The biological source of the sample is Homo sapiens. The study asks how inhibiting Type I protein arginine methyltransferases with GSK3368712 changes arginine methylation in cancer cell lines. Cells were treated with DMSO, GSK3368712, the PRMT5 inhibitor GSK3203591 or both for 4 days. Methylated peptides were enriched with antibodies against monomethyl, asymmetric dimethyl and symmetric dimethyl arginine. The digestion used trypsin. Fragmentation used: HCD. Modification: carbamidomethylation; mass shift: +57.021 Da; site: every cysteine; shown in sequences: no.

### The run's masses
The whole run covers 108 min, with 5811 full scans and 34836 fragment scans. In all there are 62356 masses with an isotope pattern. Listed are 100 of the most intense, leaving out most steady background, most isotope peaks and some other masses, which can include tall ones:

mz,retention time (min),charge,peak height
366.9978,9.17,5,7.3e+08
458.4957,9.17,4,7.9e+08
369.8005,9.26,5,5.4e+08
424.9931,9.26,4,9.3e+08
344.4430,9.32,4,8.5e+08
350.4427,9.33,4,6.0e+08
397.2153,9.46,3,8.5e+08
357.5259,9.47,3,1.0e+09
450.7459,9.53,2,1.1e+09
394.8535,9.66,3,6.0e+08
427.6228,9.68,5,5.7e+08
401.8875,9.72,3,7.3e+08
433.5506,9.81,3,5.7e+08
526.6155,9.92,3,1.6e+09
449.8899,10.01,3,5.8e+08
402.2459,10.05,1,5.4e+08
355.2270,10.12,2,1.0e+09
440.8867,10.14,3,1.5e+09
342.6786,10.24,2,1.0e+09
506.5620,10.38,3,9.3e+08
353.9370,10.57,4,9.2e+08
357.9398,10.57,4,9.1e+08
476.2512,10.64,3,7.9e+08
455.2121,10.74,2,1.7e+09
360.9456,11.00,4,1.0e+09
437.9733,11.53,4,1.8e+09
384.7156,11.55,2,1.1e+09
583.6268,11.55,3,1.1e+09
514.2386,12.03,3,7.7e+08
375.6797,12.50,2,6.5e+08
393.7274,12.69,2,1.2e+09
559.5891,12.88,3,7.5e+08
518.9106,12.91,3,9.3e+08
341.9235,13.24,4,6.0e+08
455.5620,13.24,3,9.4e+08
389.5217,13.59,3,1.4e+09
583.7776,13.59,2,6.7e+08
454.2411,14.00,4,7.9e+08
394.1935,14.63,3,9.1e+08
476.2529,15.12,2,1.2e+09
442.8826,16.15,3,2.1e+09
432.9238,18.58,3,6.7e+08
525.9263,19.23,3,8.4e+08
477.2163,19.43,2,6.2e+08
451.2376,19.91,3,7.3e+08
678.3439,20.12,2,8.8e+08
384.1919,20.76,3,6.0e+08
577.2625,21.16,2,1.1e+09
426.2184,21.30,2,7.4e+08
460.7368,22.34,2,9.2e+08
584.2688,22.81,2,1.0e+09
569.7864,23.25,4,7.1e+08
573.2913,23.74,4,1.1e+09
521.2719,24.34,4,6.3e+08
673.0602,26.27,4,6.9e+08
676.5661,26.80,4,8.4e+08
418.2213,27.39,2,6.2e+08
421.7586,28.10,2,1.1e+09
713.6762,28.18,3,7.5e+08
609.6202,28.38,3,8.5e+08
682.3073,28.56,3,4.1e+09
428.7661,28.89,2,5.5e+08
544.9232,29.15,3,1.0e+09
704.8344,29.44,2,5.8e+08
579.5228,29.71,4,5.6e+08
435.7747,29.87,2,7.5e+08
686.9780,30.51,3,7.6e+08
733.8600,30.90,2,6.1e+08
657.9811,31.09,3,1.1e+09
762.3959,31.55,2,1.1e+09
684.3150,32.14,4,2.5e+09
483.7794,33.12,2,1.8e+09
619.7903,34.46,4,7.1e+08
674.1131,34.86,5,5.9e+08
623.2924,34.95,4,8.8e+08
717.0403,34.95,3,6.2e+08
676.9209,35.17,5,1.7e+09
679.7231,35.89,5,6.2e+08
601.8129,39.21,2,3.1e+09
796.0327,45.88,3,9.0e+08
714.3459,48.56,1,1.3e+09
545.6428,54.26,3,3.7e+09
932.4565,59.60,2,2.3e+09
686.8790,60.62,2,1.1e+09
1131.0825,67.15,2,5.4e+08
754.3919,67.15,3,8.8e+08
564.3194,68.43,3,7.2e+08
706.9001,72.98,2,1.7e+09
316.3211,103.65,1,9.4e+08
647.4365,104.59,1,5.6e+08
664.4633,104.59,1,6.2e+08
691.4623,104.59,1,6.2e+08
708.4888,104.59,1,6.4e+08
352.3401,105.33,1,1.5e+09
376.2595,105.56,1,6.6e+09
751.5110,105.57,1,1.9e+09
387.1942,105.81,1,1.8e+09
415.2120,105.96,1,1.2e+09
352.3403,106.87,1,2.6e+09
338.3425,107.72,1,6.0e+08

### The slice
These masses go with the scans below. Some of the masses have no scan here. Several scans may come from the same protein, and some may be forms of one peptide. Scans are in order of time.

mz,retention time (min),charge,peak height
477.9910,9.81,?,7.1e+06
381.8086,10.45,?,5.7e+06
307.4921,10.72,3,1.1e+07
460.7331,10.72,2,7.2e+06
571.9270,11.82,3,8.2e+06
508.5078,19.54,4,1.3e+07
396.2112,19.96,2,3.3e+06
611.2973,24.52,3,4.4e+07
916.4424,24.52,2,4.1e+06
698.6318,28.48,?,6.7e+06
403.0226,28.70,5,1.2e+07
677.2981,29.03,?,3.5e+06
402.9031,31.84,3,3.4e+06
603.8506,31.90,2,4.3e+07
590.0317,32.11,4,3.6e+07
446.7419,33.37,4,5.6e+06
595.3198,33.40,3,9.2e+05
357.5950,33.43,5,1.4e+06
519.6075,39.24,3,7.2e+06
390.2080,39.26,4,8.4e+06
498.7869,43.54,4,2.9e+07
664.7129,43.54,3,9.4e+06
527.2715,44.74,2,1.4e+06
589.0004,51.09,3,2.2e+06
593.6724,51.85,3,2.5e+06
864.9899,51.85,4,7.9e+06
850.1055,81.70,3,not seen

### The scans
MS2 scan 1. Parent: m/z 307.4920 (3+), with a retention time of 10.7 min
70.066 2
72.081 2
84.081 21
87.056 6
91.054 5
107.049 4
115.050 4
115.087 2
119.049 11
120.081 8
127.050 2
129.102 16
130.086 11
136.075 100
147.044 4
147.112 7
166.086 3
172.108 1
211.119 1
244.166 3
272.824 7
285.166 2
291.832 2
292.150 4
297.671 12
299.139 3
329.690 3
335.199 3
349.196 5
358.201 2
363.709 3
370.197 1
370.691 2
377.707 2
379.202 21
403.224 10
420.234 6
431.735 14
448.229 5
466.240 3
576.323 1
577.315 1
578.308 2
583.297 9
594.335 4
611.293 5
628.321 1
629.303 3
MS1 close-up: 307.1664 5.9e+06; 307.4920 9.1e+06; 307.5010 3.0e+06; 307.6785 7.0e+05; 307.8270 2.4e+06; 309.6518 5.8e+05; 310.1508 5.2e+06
Proposed sequence: YYGR(me)GYK
Confidence: near certain, 98%
Labelled peaks: 147.11: y1 | 594.34: y5 | 297.67: y5^2 | 379.20: y6^2 | 611.29: b5 | 129.10: y1-18 | 130.09: y1-17 | 370.69: y6-17^2 | 299.14: a2 | 583.30: a5 | 285.17: int GR(me)G | 448.23: int YGR(me)G | 84.08: K-17 immonium | 136.08: Y immonium

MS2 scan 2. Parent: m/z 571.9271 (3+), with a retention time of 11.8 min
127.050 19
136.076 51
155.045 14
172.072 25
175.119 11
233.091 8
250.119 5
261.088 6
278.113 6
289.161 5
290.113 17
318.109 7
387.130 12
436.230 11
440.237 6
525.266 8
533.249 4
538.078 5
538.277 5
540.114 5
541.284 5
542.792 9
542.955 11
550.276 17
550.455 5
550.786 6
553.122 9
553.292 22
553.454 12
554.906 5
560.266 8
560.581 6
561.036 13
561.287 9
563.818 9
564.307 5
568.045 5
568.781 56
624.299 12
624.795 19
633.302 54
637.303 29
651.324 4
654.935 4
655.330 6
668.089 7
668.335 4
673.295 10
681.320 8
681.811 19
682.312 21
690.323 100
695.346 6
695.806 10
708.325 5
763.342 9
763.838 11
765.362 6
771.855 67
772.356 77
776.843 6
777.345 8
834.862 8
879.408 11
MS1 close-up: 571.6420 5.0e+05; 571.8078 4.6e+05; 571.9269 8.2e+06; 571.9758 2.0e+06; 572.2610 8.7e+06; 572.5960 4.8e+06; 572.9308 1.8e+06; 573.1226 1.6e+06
Proposed sequence: GNYNESR(me)GGQSNFNR
Confidence: near certain, 99%
Labelled peaks: 175.12: y1 | 289.16: y2 | 436.23: y3 | 550.28: y4 | 637.30: y5 | 765.36: y6 | 879.41: y8 | 525.27: y9^2 | 568.78: y10^2 | 633.30: y11^2 | 690.32: y12^2 | 771.86: y13^2 | 172.07: b2 | 533.25: y4-17 | 560.27: y10-17^2 | 624.30: y11-18^2 | 624.80: y11-17^2 | 681.32: y12-18^2 | 681.81: y12-17^2 | 763.34: y13-17^2 | 155.05: b2-17 | 318.11: b3-17 | 250.12: int NY-28 | 278.11: int NY | 136.08: Y immonium | 682.31: y12-17^2+i | 763.84: y13-17^2+i | 772.36: y13^2+i

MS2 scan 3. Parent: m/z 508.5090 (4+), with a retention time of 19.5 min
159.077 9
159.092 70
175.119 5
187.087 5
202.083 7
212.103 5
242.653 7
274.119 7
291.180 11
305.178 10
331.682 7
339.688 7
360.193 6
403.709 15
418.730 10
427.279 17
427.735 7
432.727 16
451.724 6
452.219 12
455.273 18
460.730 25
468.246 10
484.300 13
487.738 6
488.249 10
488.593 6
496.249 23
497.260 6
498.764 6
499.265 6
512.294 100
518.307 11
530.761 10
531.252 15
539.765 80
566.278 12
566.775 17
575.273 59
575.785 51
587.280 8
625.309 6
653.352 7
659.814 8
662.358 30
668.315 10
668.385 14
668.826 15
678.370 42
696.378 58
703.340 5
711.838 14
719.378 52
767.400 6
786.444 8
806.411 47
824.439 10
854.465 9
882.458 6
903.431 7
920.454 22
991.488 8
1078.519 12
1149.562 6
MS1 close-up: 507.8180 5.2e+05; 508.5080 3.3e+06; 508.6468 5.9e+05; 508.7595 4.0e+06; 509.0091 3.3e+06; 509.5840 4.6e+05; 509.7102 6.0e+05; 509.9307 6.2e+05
Proposed sequence: GR(me)GGLGPSWASANSGSGGSR(me)GK
Confidence: likely, 80%
Other contenders: another sequence or form [long shot, 20%]
Labelled peaks: 518.31: y5 | 662.36: y7 | 331.68: y7^2 | 719.38: y8 | 360.19: y8^2 | 806.41: y9 | 403.71: y9^2 | 920.45: y10 | 460.73: y10^2 | 991.49: y11 | 496.25: y11^2 | 1078.52: y12 | 539.77: y12^2 | 1149.56: y13 | 711.84: y15^2 | 455.27: b5 | 512.29: b6 | 305.18: b7^2 | 696.38: b8 | 882.46: b9 | 903.43: y10-17 | 451.72: y10-18^2 | 452.22: y10-17^2 | 487.74: y11-17^2 | 530.76: y12-18^2 | 531.25: y12-17^2 | 566.28: y13-18^2 | 566.78: y13-17^2 | 659.81: y14-17^2 | 678.37: b8-18 | 339.69: b8-18^2 | 432.73: b9-18^2 | 468.25: b10-18^2 | 427.28: a5 | 484.30: a6 | 668.39: a8 | 854.47: a9 | 159.08: int AS | 202.08: int NS | 274.12: int SW | 159.09: W immonium

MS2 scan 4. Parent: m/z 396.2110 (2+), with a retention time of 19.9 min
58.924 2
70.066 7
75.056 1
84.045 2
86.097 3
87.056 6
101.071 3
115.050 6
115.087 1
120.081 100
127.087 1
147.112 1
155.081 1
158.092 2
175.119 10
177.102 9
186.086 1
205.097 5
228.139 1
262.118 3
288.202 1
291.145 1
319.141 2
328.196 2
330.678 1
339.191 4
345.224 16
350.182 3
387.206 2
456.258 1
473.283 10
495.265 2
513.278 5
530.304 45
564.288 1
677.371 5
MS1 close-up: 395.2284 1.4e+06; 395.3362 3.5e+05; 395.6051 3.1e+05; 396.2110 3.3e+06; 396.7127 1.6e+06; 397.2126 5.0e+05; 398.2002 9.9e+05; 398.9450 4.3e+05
Proposed sequence: GGFGQGIR
Confidence: near certain, 99%
Labelled peaks: 175.12: y1 | 288.20: y2 | 345.22: y3 | 473.28: y4 | 530.30: y5 | 677.37: y6 | 339.19: y6^2 | 115.05: b2 | 262.12: b3 | 319.14: b4 | 158.09: y1-17 | 328.20: y3-17 | 456.26: y4-17 | 513.28: y5-17 | 330.68: y6-17^2 | 87.06: a2 | 291.15: a4 | 387.21: p-18^2 | 177.10: int GF-28 | 186.09: int GQ | 205.10: int GF | 84.05: Q-17 immonium | 86.10: L/I immonium | 101.07: Q immonium | 120.08: F immonium

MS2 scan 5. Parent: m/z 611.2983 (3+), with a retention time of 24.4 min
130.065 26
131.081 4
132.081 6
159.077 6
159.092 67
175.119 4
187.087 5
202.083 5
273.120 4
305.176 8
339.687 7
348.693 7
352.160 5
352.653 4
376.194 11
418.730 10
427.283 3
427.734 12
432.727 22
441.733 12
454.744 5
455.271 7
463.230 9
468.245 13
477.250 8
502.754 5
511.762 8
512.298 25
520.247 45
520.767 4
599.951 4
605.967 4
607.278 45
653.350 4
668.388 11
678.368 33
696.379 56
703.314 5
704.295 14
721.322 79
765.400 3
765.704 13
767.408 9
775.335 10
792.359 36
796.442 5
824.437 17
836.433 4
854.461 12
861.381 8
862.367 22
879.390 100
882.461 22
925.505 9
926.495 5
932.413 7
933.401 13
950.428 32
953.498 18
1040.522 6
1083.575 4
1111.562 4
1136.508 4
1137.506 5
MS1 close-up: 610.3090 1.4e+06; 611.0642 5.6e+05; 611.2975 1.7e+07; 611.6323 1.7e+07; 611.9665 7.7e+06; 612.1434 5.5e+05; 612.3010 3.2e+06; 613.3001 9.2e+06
Proposed sequence: GR(me)GGLGPSWASANSGSGGSR
Confidence: near certain, 99%
Labelled peaks: 175.12: y1 | 376.19: y4 | 463.23: y5 | 520.25: y6 | 607.28: y7 | 721.32: y8 | 792.36: y9 | 879.39: y10 | 950.43: y11 | 1136.51: y12 | 455.27: b5 | 512.30: b6 | 305.18: b7^2 | 696.38: b8 | 348.69: b8^2 | 882.46: b9 | 441.73: b9^2 | 953.50: b10 | 477.25: b10^2 | 1040.52: b11 | 520.77: b11^2 | 1111.56: b12 | 703.31: y8-18 | 704.30: y8-17 | 352.16: y8-18^2 | 352.65: y8-17^2 | 775.34: y9-17 | 861.38: y10-18 | 862.37: y10-17 | 932.41: y11-18 | 933.40: y11-17 | 678.37: b8-18 | 339.69: b8-18^2 | 432.73: b9-18^2 | 468.25: b10-18^2 | 511.76: b11-18^2 | 668.39: a8 | 854.46: a9 | 925.51: a10 | 1083.58: a12 | 131.08: int AS-28 | 159.08: int AS | 202.08: int NS | 273.12: int SAN | 159.09: W immonium | 1137.51: y12+i

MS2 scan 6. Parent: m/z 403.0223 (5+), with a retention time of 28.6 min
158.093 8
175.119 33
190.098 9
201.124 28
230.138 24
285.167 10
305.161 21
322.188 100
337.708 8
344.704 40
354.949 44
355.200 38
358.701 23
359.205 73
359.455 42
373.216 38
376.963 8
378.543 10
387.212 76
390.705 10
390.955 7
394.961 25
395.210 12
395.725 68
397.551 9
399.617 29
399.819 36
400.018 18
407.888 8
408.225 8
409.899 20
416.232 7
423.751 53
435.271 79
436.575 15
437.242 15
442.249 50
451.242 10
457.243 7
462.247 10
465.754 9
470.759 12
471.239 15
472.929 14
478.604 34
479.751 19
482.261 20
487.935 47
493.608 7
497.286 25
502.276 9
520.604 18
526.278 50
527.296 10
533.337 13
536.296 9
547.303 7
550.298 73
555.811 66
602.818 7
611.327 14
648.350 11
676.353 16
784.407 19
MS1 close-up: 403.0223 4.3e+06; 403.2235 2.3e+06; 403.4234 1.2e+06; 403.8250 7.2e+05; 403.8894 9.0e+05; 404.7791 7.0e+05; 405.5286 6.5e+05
Proposed sequence: GR(me)GR(me)GGFGQGIRPHDIFR
Confidence: likely, 75%
Other contenders: another sequence or form [long shot, 25%]
Labelled peaks: 175.12: y1 | 322.19: y2 | 435.27: y3 | 550.30: y4 | 784.41: y6 | 470.76: y7^2 | 527.30: y8^2 | 555.81: y9^2 | 648.35: y11^2 | 285.17: b3 | 358.70: b7^2 | 387.21: b8^2 | 451.24: b9^2 | 479.75: b10^2 | 536.30: b11^2 | 409.90: b12^3 | 442.25: b13^3 | 487.94: b14^3 | 526.28: b15^3 | 158.09: y1-17 | 305.16: y2-17 | 462.25: y7-17^2 | 547.30: y9-17^2 | 611.33: y10-17^2 | 471.24: b10-17^2 | 399.62: p-17^5 | 399.82: p-17^5+i | 400.02: p-17^5+2i

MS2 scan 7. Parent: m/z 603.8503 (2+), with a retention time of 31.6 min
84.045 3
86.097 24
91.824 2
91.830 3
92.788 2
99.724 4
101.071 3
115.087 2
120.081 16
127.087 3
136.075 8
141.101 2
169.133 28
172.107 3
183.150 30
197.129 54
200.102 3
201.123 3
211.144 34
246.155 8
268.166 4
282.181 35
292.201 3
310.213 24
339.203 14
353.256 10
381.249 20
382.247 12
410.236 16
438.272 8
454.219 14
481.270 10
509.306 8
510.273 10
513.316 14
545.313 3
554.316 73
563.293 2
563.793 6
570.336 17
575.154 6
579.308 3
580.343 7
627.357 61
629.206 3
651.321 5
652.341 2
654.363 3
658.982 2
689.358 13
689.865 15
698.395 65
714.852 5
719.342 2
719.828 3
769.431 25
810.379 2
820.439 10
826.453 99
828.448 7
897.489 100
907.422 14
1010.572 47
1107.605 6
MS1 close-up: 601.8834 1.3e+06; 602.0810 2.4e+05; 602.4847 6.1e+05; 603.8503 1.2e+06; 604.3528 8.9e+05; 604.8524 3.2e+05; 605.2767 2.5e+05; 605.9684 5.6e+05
Proposed sequence: VPLAGAAGGPGIGR(me)
Confidence: near certain, 99%
Labelled peaks: 246.16: y2 | 513.32: y5 | 570.34: y6 | 627.36: y7 | 698.40: y8 | 769.43: y9 | 826.45: y10 | 897.49: y11 | 1010.57: y12 | 554.32: y13^2 | 197.13: b2 | 310.21: b3 | 381.25: b4 | 438.27: b5 | 509.31: b6 | 580.34: b7 | 172.11: y1-17 | 292.20: b3-18 | 169.13: a2 | 353.26: a4 | 183.15: int PL-28 | 200.10: int AGA | 211.14: int PL | 268.17: int PGI | 282.18: int PLA | 339.20: int PLAG | 86.10: L/I immonium

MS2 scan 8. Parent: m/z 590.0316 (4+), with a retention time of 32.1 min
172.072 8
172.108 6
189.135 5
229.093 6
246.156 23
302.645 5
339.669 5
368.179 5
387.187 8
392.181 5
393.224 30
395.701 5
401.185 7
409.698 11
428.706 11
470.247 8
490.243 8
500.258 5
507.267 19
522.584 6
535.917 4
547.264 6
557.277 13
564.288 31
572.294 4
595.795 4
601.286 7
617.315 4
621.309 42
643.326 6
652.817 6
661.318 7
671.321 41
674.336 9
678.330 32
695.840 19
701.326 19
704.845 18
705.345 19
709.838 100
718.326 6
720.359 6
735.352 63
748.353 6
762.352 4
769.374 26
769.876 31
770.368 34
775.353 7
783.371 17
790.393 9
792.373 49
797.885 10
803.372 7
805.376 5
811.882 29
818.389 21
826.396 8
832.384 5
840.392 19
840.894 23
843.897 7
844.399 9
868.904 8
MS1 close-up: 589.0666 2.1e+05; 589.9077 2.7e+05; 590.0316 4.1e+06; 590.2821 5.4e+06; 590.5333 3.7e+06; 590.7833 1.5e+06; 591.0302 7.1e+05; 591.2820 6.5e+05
Proposed sequence: no reliable match

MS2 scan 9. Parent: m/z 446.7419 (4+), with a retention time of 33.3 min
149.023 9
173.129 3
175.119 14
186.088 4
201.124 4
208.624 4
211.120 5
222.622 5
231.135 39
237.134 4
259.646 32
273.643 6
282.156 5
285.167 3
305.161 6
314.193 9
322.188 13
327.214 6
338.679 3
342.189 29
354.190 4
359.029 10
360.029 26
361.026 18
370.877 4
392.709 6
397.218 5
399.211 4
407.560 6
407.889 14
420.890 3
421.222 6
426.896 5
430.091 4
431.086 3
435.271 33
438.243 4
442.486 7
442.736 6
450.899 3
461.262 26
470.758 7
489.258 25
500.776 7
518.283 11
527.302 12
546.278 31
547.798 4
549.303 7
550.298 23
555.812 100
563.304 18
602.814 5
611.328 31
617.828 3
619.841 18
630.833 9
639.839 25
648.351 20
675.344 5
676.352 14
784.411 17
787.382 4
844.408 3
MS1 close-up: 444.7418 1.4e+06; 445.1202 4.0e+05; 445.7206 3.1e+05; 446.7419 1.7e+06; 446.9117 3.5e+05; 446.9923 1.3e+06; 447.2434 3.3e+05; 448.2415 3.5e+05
Proposed sequence: GR(me)GGFGQGIRPHDIFR
Confidence: near certain, 99%
Labelled peaks: 175.12: y1 | 322.19: y2 | 435.27: y3 | 550.30: y4 | 784.41: y6 | 392.71: y6^2 | 470.76: y7^2 | 527.30: y8^2 | 555.81: y9^2 | 370.88: y9^3 | 619.84: y10^2 | 648.35: y11^2 | 285.17: b3 | 342.19: b4 | 489.26: b5 | 546.28: b6 | 273.64: b6^2 | 500.78: b10^2 | 549.30: b11^2 | 617.83: b12^2 | 675.34: b13^2 | 305.16: y2-17 | 611.33: y10-17^2 | 639.84: y11-17^2 | 211.12: b2-17 | 314.19: a4 | 461.26: a5 | 518.28: a6 | 442.49: p-17^4 | 186.09: int GQ | 327.21: int GIR | 442.74: p-17^4+i

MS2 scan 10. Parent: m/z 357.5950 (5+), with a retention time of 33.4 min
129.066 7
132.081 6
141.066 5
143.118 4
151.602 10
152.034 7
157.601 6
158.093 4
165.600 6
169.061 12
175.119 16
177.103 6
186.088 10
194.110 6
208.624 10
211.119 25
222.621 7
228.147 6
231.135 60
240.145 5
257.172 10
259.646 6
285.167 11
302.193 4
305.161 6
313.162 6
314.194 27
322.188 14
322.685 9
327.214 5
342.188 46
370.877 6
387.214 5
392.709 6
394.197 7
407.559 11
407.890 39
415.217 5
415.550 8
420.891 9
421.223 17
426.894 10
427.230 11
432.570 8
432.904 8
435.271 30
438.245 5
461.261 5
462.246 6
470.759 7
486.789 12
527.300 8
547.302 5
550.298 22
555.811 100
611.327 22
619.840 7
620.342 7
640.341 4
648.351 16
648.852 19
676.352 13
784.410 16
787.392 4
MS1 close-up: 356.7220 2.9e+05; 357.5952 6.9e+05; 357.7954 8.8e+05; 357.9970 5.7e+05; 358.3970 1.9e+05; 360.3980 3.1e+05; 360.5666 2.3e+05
The same neutral mass as scan 9, in a different charge state and at about the same time. The peaks in common include that scan's y6, y6^2, y7^2, y8^2, y9^2, y9^3, y10^2 and y11^2.
Proposed sequence: GR(me)GGFGQGIRPHDIFR
Confidence: near certain, 99%
Labelled peaks: 175.12: y1 | 322.19: y2 | 435.27: y3 | 550.30: y4 | 784.41: y6 | 392.71: y6^2 | 470.76: y7^2 | 527.30: y8^2 | 555.81: y9^2 | 370.88: y9^3 | 619.84: y10^2 | 648.35: y11^2 | 432.57: y11^3 | 228.15: b2 | 285.17: b3 | 342.19: b4 | 158.09: y1-17 | 305.16: y2-17 | 462.25: y7-17^2 | 547.30: y9-17^2 | 611.33: y10-17^2 | 211.12: b2-17 | 257.17: a3 | 314.19: a4 | 186.09: int GQ | 327.21: int GIR | 432.90: y11^3+i | 620.34: y10^2+i | 648.85: y11^2+i

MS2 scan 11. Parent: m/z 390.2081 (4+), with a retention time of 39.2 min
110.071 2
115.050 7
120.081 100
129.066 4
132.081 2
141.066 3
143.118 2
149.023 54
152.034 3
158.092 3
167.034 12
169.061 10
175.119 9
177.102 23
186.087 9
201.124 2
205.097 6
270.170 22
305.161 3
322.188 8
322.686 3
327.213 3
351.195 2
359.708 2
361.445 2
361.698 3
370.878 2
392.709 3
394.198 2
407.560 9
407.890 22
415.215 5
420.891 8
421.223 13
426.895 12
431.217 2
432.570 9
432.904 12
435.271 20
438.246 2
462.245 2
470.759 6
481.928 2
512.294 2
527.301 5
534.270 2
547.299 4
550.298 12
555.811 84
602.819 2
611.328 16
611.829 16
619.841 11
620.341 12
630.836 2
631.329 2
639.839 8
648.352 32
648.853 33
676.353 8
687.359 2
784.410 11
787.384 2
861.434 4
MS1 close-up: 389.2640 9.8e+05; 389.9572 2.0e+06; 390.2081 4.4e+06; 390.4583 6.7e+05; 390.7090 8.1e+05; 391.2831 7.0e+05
Proposed sequence: GGFGQGIRPHDIFR via the M+1 peak
Confidence: near certain, 99%
Labelled peaks: 175.12: y1 | 322.19: y2 | 435.27: y3 | 550.30: y4 | 687.36: y5 | 784.41: y6 | 392.71: y6^2 | 470.76: y7^2 | 527.30: y8^2 | 555.81: y9^2 | 370.88: y9^3 | 619.84: y10^2 | 648.35: y11^2 | 432.57: y11^3 | 361.45: y12^4 | 115.05: b2 | 158.09: y1-17 | 305.16: y2-17 | 462.25: y7-17^2 | 547.30: y9-17^2 | 611.33: y10-17^2 | 639.84: y11-17^2 | 177.10: int GF-28 | 186.09: int GQ | 205.10: int GF | 327.21: int GIR | 110.07: H immonium | 120.08: F immonium | 361.70: y12^4+i | 432.90: y11^3+i | 611.83: y10-17^2+i | 620.34: y10^2+i | 648.85: y11^2+i

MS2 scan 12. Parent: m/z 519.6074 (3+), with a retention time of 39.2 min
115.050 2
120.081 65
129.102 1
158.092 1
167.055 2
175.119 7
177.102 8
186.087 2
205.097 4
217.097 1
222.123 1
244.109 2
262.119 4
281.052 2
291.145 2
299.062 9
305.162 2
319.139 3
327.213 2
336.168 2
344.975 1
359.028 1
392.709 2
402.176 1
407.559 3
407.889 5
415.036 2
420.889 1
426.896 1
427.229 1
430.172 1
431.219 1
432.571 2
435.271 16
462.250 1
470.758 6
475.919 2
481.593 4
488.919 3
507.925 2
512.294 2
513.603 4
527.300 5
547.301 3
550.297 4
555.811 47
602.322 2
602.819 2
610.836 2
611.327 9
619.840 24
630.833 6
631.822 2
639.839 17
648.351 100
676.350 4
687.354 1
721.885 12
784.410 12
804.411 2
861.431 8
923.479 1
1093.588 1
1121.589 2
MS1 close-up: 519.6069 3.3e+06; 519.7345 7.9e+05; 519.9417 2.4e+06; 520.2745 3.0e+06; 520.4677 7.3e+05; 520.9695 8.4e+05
Against scan 4, this peptide measures about 765.39 Da heavier. Shared peaks include that scan's b2, b3, b4 and y1. Shifted by that mass, divided by the ion's charge: that scan's y6^2 to 721.89 (y12^2 here).
Proposed sequence: GGFGQGIRPHDIFR
Confidence: near certain, 99%
Labelled peaks: 175.12: y1 | 435.27: y3 | 550.30: y4 | 687.35: y5 | 784.41: y6 | 392.71: y6^2 | 470.76: y7^2 | 527.30: y8^2 | 555.81: y9^2 | 619.84: y10^2 | 648.35: y11^2 | 432.57: y11^3 | 721.89: y12^2 | 481.59: y12^3 | 115.05: b2 | 262.12: b3 | 319.14: b4 | 158.09: y1-17 | 305.16: y2-17 | 923.48: y7-17 | 462.25: y7-17^2 | 1093.59: y9-17 | 547.30: y9-17^2 | 610.84: y10-18^2 | 611.33: y10-17^2 | 639.84: y11-17^2 | 244.11: b3-18 | 430.17: b5-17 | 291.15: a4 | 513.60: p-18^3 | 177.10: int GF-28 | 186.09: int GQ | 205.10: int GF | 327.21: int GIR | 120.08: F immonium

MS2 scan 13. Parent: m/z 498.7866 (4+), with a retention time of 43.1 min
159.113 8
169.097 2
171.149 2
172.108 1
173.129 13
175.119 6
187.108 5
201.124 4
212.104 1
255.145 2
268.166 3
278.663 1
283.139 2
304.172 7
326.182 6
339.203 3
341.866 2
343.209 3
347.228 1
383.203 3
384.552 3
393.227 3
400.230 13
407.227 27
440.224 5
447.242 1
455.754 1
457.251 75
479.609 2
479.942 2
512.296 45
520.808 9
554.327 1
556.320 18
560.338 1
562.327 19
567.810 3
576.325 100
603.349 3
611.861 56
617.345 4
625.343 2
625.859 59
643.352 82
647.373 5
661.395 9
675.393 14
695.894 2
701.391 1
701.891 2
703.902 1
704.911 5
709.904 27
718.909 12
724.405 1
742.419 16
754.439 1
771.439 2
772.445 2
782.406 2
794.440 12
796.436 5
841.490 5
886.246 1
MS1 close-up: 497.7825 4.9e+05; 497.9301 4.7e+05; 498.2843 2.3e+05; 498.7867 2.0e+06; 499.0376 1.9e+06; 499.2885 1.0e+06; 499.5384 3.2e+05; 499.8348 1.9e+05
Proposed sequence: GR(me)GGR(me)GPFPLQVVSVGGPAR
Confidence: long shot, 30%
Other contenders: another sequence or form [likely, 70%]
Labelled peaks: 175.12: y1 | 343.21: y3 | 172.11: y3^2 | 400.23: y4 | 457.25: y5 | 556.32: y6 | 278.66: y6^2 | 643.35: y7 | 742.42: y8 | 841.49: y9 | 407.23: b8^2 | 455.75: b9^2 | 304.17: b9^3 | 341.87: b10^3 | 576.33: b11^2 | 384.55: b11^3 | 625.86: b12^2 | 675.39: b13^2 | 718.91: b14^2 | 479.61: b14^3 | 326.18: y3-17 | 383.20: y4-17 | 440.22: y5-17 | 625.34: y7-18 | 724.41: y8-18 | 447.24: b9-17^2 | 567.81: b11-17^2 | 617.35: b12-17^2 | 709.90: b14-18^2 | 159.11: int VS-28 | 169.10: int PA | 187.11: int VS | 212.10: int GGP | 283.14: int GGPA | 339.20: int PLQ | 479.94: b14^3+i

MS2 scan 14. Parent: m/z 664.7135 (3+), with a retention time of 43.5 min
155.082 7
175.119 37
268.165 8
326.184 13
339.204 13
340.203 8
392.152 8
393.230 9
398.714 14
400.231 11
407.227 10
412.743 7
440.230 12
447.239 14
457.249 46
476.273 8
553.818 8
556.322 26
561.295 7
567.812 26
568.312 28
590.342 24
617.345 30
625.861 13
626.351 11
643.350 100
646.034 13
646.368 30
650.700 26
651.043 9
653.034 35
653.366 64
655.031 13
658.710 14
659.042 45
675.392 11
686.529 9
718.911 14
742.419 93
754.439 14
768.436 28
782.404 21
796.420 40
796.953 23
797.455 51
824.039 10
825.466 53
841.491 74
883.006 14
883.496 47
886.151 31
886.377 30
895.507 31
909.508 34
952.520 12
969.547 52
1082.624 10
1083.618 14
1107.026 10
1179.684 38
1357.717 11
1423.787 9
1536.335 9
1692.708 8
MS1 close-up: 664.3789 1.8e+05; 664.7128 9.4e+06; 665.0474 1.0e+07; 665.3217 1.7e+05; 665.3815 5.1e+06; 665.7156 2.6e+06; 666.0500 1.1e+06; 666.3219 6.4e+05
Proposed sequence: GR(me)GGR(me)GPFPLQVVSVGGPAR
Confidence: very likely, 85%
Other contenders: another sequence or form [long shot, 15%]
Labelled peaks: 175.12: y1 | 400.23: y4 | 457.25: y5 | 556.32: y6 | 643.35: y7 | 742.42: y8 | 841.49: y9 | 969.55: y10 | 1082.62: y11 | 1179.68: y12 | 590.34: y12^2 | 1423.79: y14 | 883.01: y18^2 | 407.23: b8^2 | 625.86: b12^2 | 675.39: b13^2 | 718.91: b14^2 | 768.44: b15^2 | 796.95: b16^2 | 825.47: b17^2 | 909.51: b19^2 | 326.18: y3-17 | 440.23: y5-17 | 952.52: y10-17 | 476.27: y10-18^2 | 796.42: b8-17 | 398.71: b8-17^2 | 447.24: b9-17^2 | 567.81: b11-17^2 | 617.35: b12-17^2 | 658.71: p-18^3 | 659.04: p-17^3 | 155.08: int GP | 339.20: int PLQ | 568.31: b11-17^2+i | 1083.62: y11+i

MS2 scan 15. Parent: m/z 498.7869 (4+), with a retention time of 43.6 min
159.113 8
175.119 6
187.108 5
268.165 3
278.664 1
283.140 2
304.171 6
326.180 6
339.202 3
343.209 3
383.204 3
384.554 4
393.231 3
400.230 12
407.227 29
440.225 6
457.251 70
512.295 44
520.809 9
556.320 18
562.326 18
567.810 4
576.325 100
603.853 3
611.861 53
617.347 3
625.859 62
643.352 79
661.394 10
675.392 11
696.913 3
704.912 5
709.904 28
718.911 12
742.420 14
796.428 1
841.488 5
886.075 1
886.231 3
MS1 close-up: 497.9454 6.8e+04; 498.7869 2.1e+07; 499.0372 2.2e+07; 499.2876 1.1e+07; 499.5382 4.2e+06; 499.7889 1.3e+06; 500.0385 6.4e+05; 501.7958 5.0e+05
Proposed sequence: GR(me)GGR(me)GPFPLQVVSVGGPAR
Confidence: long shot, 35%
Other contenders: another sequence or form [likely, 65%]
Labelled peaks: 175.12: y1 | 343.21: y3 | 400.23: y4 | 457.25: y5 | 556.32: y6 | 278.66: y6^2 | 643.35: y7 | 742.42: y8 | 841.49: y9 | 407.23: b8^2 | 304.17: b9^3 | 576.33: b11^2 | 384.55: b11^3 | 625.86: b12^2 | 675.39: b13^2 | 718.91: b14^2 | 326.18: y3-17 | 383.20: y4-17 | 440.23: y5-17 | 796.43: b8-17 | 567.81: b11-17^2 | 617.35: b12-17^2 | 709.90: b14-18^2 | 159.11: int VS-28 | 187.11: int VS | 283.14: int GGPA | 339.20: int PLQ

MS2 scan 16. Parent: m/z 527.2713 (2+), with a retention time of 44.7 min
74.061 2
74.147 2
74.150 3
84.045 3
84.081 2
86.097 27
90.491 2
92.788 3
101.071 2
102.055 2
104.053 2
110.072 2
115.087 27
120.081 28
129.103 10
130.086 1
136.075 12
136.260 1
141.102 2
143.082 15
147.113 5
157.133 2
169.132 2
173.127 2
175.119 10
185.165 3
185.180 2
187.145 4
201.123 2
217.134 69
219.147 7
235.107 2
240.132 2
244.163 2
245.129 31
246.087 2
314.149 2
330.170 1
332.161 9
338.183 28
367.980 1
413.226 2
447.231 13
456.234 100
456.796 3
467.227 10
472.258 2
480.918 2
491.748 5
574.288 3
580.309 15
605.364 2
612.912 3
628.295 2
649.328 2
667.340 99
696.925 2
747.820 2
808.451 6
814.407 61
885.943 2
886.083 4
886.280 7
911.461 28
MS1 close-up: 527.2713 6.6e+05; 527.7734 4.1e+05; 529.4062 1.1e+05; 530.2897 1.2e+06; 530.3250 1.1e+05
Proposed sequence: AAPFSLEYR
Confidence: near certain, 99%
Labelled peaks: 175.12: y1 | 338.18: y2 | 467.23: y3 | 580.31: y4 | 667.34: y5 | 814.41: y6 | 911.46: y7 | 456.23: y7^2 | 491.75: y8^2 | 143.08: b2 | 240.13: b3 | 649.33: y5-18 | 447.23: y7-18^2 | 115.09: a2 | 173.13: int SL-28 | 201.12: int SL | 217.13: int PF-28 | 235.11: int FS | 245.13: int PF | 314.15: int PFS-18 | 332.16: int PFS | 574.29: int PFSLE | 84.05: E-18 immonium | 86.10: L/I immonium | 102.06: E immonium | 120.08: F immonium | 136.08: Y immonium

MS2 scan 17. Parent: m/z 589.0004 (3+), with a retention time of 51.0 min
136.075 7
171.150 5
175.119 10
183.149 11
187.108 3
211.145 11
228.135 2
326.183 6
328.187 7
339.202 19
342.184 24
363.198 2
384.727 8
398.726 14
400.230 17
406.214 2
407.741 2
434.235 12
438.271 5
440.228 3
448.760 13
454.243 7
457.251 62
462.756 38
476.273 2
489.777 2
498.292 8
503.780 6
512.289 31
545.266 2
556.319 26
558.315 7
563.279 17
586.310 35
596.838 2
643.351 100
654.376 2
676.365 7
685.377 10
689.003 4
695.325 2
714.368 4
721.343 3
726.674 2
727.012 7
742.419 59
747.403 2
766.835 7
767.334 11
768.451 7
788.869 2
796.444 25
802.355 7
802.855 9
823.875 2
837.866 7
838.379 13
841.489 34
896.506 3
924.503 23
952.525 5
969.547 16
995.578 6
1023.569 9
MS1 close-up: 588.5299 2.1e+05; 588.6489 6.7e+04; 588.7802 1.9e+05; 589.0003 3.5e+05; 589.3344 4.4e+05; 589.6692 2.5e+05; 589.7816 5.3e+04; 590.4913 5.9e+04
Compared with scan 14, this peptide measures about 227.14 Da lighter. The peaks in common include scan 14's y1, y4, y5, y6, y7, y8, y9 and y10. Shifted by that mass, divided by the ion's charge: scan 14's b12^2 to 512.29 (b10^2 here).
Proposed sequence: GGR(me)GPFPLQVVSVGGPAR
Confidence: near certain, 99%
Labelled peaks: 175.12: y1 | 400.23: y4 | 457.25: y5 | 556.32: y6 | 643.35: y7 | 742.42: y8 | 841.49: y9 | 969.55: y10 | 342.18: b4 | 586.31: b6 | 796.44: b8 | 398.73: b8^2 | 924.50: b9 | 462.76: b9^2 | 1023.57: b10 | 512.29: b10^2 | 326.18: y3-17 | 440.23: y5-17 | 363.20: y8-17^2 | 952.53: y10-17 | 476.27: y10-18^2 | 454.24: b9-17^2 | 503.78: b10-17^2 | 558.32: a6 | 768.45: a8 | 896.51: a9 | 995.58: a10 | 183.15: int PL-28 | 187.11: int VS | 211.15: int PL | 228.14: int QV | 339.20: int PLQ | 438.27: int PLQV

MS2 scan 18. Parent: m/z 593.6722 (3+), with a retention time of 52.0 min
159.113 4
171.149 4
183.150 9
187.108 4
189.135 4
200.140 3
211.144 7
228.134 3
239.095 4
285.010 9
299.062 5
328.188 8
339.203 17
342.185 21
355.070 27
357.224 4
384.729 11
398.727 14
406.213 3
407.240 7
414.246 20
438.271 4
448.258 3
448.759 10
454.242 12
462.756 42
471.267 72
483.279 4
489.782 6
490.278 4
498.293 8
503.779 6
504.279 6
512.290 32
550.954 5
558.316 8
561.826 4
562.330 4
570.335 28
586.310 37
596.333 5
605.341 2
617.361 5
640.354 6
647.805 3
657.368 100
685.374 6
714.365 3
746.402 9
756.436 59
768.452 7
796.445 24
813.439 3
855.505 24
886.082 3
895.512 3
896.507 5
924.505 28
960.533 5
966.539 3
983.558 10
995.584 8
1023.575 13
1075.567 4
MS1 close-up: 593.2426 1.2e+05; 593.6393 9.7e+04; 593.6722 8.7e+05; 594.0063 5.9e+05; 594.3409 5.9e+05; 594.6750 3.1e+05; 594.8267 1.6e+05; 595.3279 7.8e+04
Compared with scan 17, this peptide measures about 14.02 Da heavier. The peaks in common include that scan's b4, b6, b8, b8^2, b9, b9^2, b10 and b10^2. Shifted by that mass: scan 17's y1 to 189.14, y4 to 414.25, y5 to 471.27, y6 to 570.34, y7 to 657.37.
Proposed sequence: GGR(me)GPFPLQVVSVGGPAR(me)
Confidence: likely, 80%
Other contenders: another sequence or form [long shot, 20%]
Labelled peaks: 189.14: y1 | 357.22: y3 | 414.25: y4 | 471.27: y5 | 570.34: y6 | 657.37: y7 | 756.44: y8 | 855.51: y9 | 983.56: y10 | 342.19: b4 | 586.31: b6 | 796.45: b8 | 398.73: b8^2 | 924.51: b9 | 462.76: b9^2 | 1023.58: b10 | 512.29: b10^2 | 561.83: b11^2 | 605.34: b12^2 | 454.24: y5-17 | 966.54: y10-17 | 483.28: y10-18^2 | 503.78: b10-17^2 | 596.33: b12-18^2 | 558.32: a6 | 768.45: a8 | 896.51: a9 | 995.58: a10 | 159.11: int VS-28 | 183.15: int PL-28 | 187.11: int VS | 200.14: int QV-28 | 211.14: int PL | 228.13: int QV | 339.20: int PLQ | 438.27: int PLQV | 504.28: b10-17^2+i | 562.33: b11^2+i

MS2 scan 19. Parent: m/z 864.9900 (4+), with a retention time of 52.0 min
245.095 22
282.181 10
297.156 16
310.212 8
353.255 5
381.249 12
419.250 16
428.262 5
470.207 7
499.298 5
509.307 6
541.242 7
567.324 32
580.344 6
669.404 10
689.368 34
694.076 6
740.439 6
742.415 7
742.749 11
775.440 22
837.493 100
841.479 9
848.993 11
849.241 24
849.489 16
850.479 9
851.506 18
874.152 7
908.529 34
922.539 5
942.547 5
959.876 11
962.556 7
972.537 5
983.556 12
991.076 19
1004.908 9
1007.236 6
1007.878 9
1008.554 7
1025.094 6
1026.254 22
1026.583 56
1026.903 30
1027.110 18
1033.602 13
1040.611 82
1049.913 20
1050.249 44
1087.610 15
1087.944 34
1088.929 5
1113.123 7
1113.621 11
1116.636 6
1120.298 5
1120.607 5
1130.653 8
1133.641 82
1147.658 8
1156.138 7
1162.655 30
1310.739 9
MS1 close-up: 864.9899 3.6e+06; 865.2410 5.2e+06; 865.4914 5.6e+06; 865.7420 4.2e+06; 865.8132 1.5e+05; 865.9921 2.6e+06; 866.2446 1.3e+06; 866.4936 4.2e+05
Proposed sequence: VPLAGAAGGPGIGR(me2)AAGR(me2)GIPAGVPM(ox)PQAPAGLAGPVR
Confidence: long shot, 30%
Other contenders: another sequence or form [likely, 70%]
Labelled peaks: 428.26: y4 | 499.30: y5 | 669.40: y7 | 740.44: y8 | 837.49: y9 | 419.25: y9^2 | 908.53: y10 | 1133.64: y12 | 567.32: y12^2 | 689.37: y14^2 | 959.88: y31^3 | 983.56: y32^3 | 1007.24: y33^3 | 1049.91: y35^3 | 1087.61: y36^3 | 310.21: b3 | 381.25: b4 | 509.31: b6 | 580.34: b7 | 962.56: b22^2 | 991.08: b23^2 | 1040.61: b24^2 | 694.08: b24^3 | 1162.66: b26^2 | 775.44: b26^3 | 850.48: b28^3 | 1310.74: b29^2 | 874.15: b29^3 | 353.26: a4 | 848.99: p-64^4 | 245.10: int PM(ox) | 282.18: int PLA | 297.16: int PQA | 470.21: int PM(ox)PQ | 541.24: int PM(ox)PQA | 849.24: p-64^4+i | 849.49: p-64^4+2i | 1050.25: y35^3+i | 1087.94: y36^3+i

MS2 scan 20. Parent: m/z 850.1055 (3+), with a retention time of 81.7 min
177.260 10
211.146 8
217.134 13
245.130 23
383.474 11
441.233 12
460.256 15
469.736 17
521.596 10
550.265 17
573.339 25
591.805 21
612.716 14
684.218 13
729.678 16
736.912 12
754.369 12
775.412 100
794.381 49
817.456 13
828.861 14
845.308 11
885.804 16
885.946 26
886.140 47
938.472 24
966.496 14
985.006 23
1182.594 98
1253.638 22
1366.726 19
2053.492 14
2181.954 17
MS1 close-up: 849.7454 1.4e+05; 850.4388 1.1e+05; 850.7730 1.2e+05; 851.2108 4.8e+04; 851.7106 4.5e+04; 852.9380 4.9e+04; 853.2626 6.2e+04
Proposed sequence: (pyro)-QSHTLPFPPPPALPFYPASAYPR(me)
Confidence: very likely, 90%
Labelled peaks: 775.41: y7 | 938.47: y8 | 469.74: y8^2 | 550.27: b5 | 794.38: b7 | 1182.59: b11 | 591.81: b11^2 | 1253.64: b12 | 1366.73: b13 | 211.15: int LP | 217.13: int PF-28 | 245.13: int PF | 460.26: int PPPPA | 573.34: int PPPPAL

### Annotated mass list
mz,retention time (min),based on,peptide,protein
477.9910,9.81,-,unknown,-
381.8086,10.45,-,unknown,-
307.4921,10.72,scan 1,YYGR(me)GYK,FAM120A
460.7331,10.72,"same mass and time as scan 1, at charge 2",YYGR(me)GYK,FAM120A
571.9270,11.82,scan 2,GNYNESR(me)GGQSNFNR,VIRMA
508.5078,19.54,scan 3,GR(me)GGLGPSWASANSGSGGSR(me)GK (uncertain),"VIRMA, if the peptide is right"
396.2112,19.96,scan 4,GGFGQGIR,VIRMA
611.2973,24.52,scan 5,GR(me)GGLGPSWASANSGSGGSR,VIRMA
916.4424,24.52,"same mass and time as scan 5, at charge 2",GR(me)GGLGPSWASANSGSGGSR,VIRMA
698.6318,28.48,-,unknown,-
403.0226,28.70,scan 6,GR(me)GR(me)GGFGQGIRPHDIFR (uncertain),"VIRMA, if the peptide is right"
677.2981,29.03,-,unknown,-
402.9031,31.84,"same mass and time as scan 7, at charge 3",VPLAGAAGGPGIGR(me),SNRPB
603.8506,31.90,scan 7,VPLAGAAGGPGIGR(me),SNRPB
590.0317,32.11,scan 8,unknown,-
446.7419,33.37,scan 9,GR(me)GGFGQGIRPHDIFR,VIRMA
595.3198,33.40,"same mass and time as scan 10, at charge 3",GR(me)GGFGQGIRPHDIFR,VIRMA
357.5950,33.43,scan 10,GR(me)GGFGQGIRPHDIFR,VIRMA
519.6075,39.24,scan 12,GGFGQGIRPHDIFR,VIRMA
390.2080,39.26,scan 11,GGFGQGIRPHDIFR via the M+1 peak,VIRMA
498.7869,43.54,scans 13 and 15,GR(me)GGR(me)GPFPLQVVSVGGPAR (only a guess),"FAM120A, if the peptide is right"
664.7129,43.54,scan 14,GR(me)GGR(me)GPFPLQVVSVGGPAR,FAM120A
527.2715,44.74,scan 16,AAPFSLEYR,PPA1
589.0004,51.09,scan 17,GGR(me)GPFPLQVVSVGGPAR,FAM120A
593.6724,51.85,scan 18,GGR(me)GPFPLQVVSVGGPAR(me) (uncertain),"FAM120A, if the peptide is right"
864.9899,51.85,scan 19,VPLAGAAGGPGIGR(me2)AAGR(me2)GIPAGVPM(ox)PQAPAGLAGPVR (only a guess),"SNRPB, if the peptide is right"
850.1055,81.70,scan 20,(pyro)-QSHTLPFPPPPALPFYPASAYPR(me),FAM120A

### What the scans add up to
- Scans 1, 14, 17 and 20: 4 peptides of Constitutive coactivator of PPAR-gamma-like protein 1 (FAM120A, Q9NZB2). These scans cover residues 851-873, 963-982 and 1003-1009 of its 1118 residues. Scans 13, 15 and 18 may belong here too.
- Scans 2, 4, 5, 9, 10, 11 and 12: 5 peptides of Protein virilizer homolog (VIRMA, Q69YN4). These scans cover residues 1625-1640, 1735-1749 and 1774-1793 of its 1812 residues. Scans 3 and 6 may belong here too.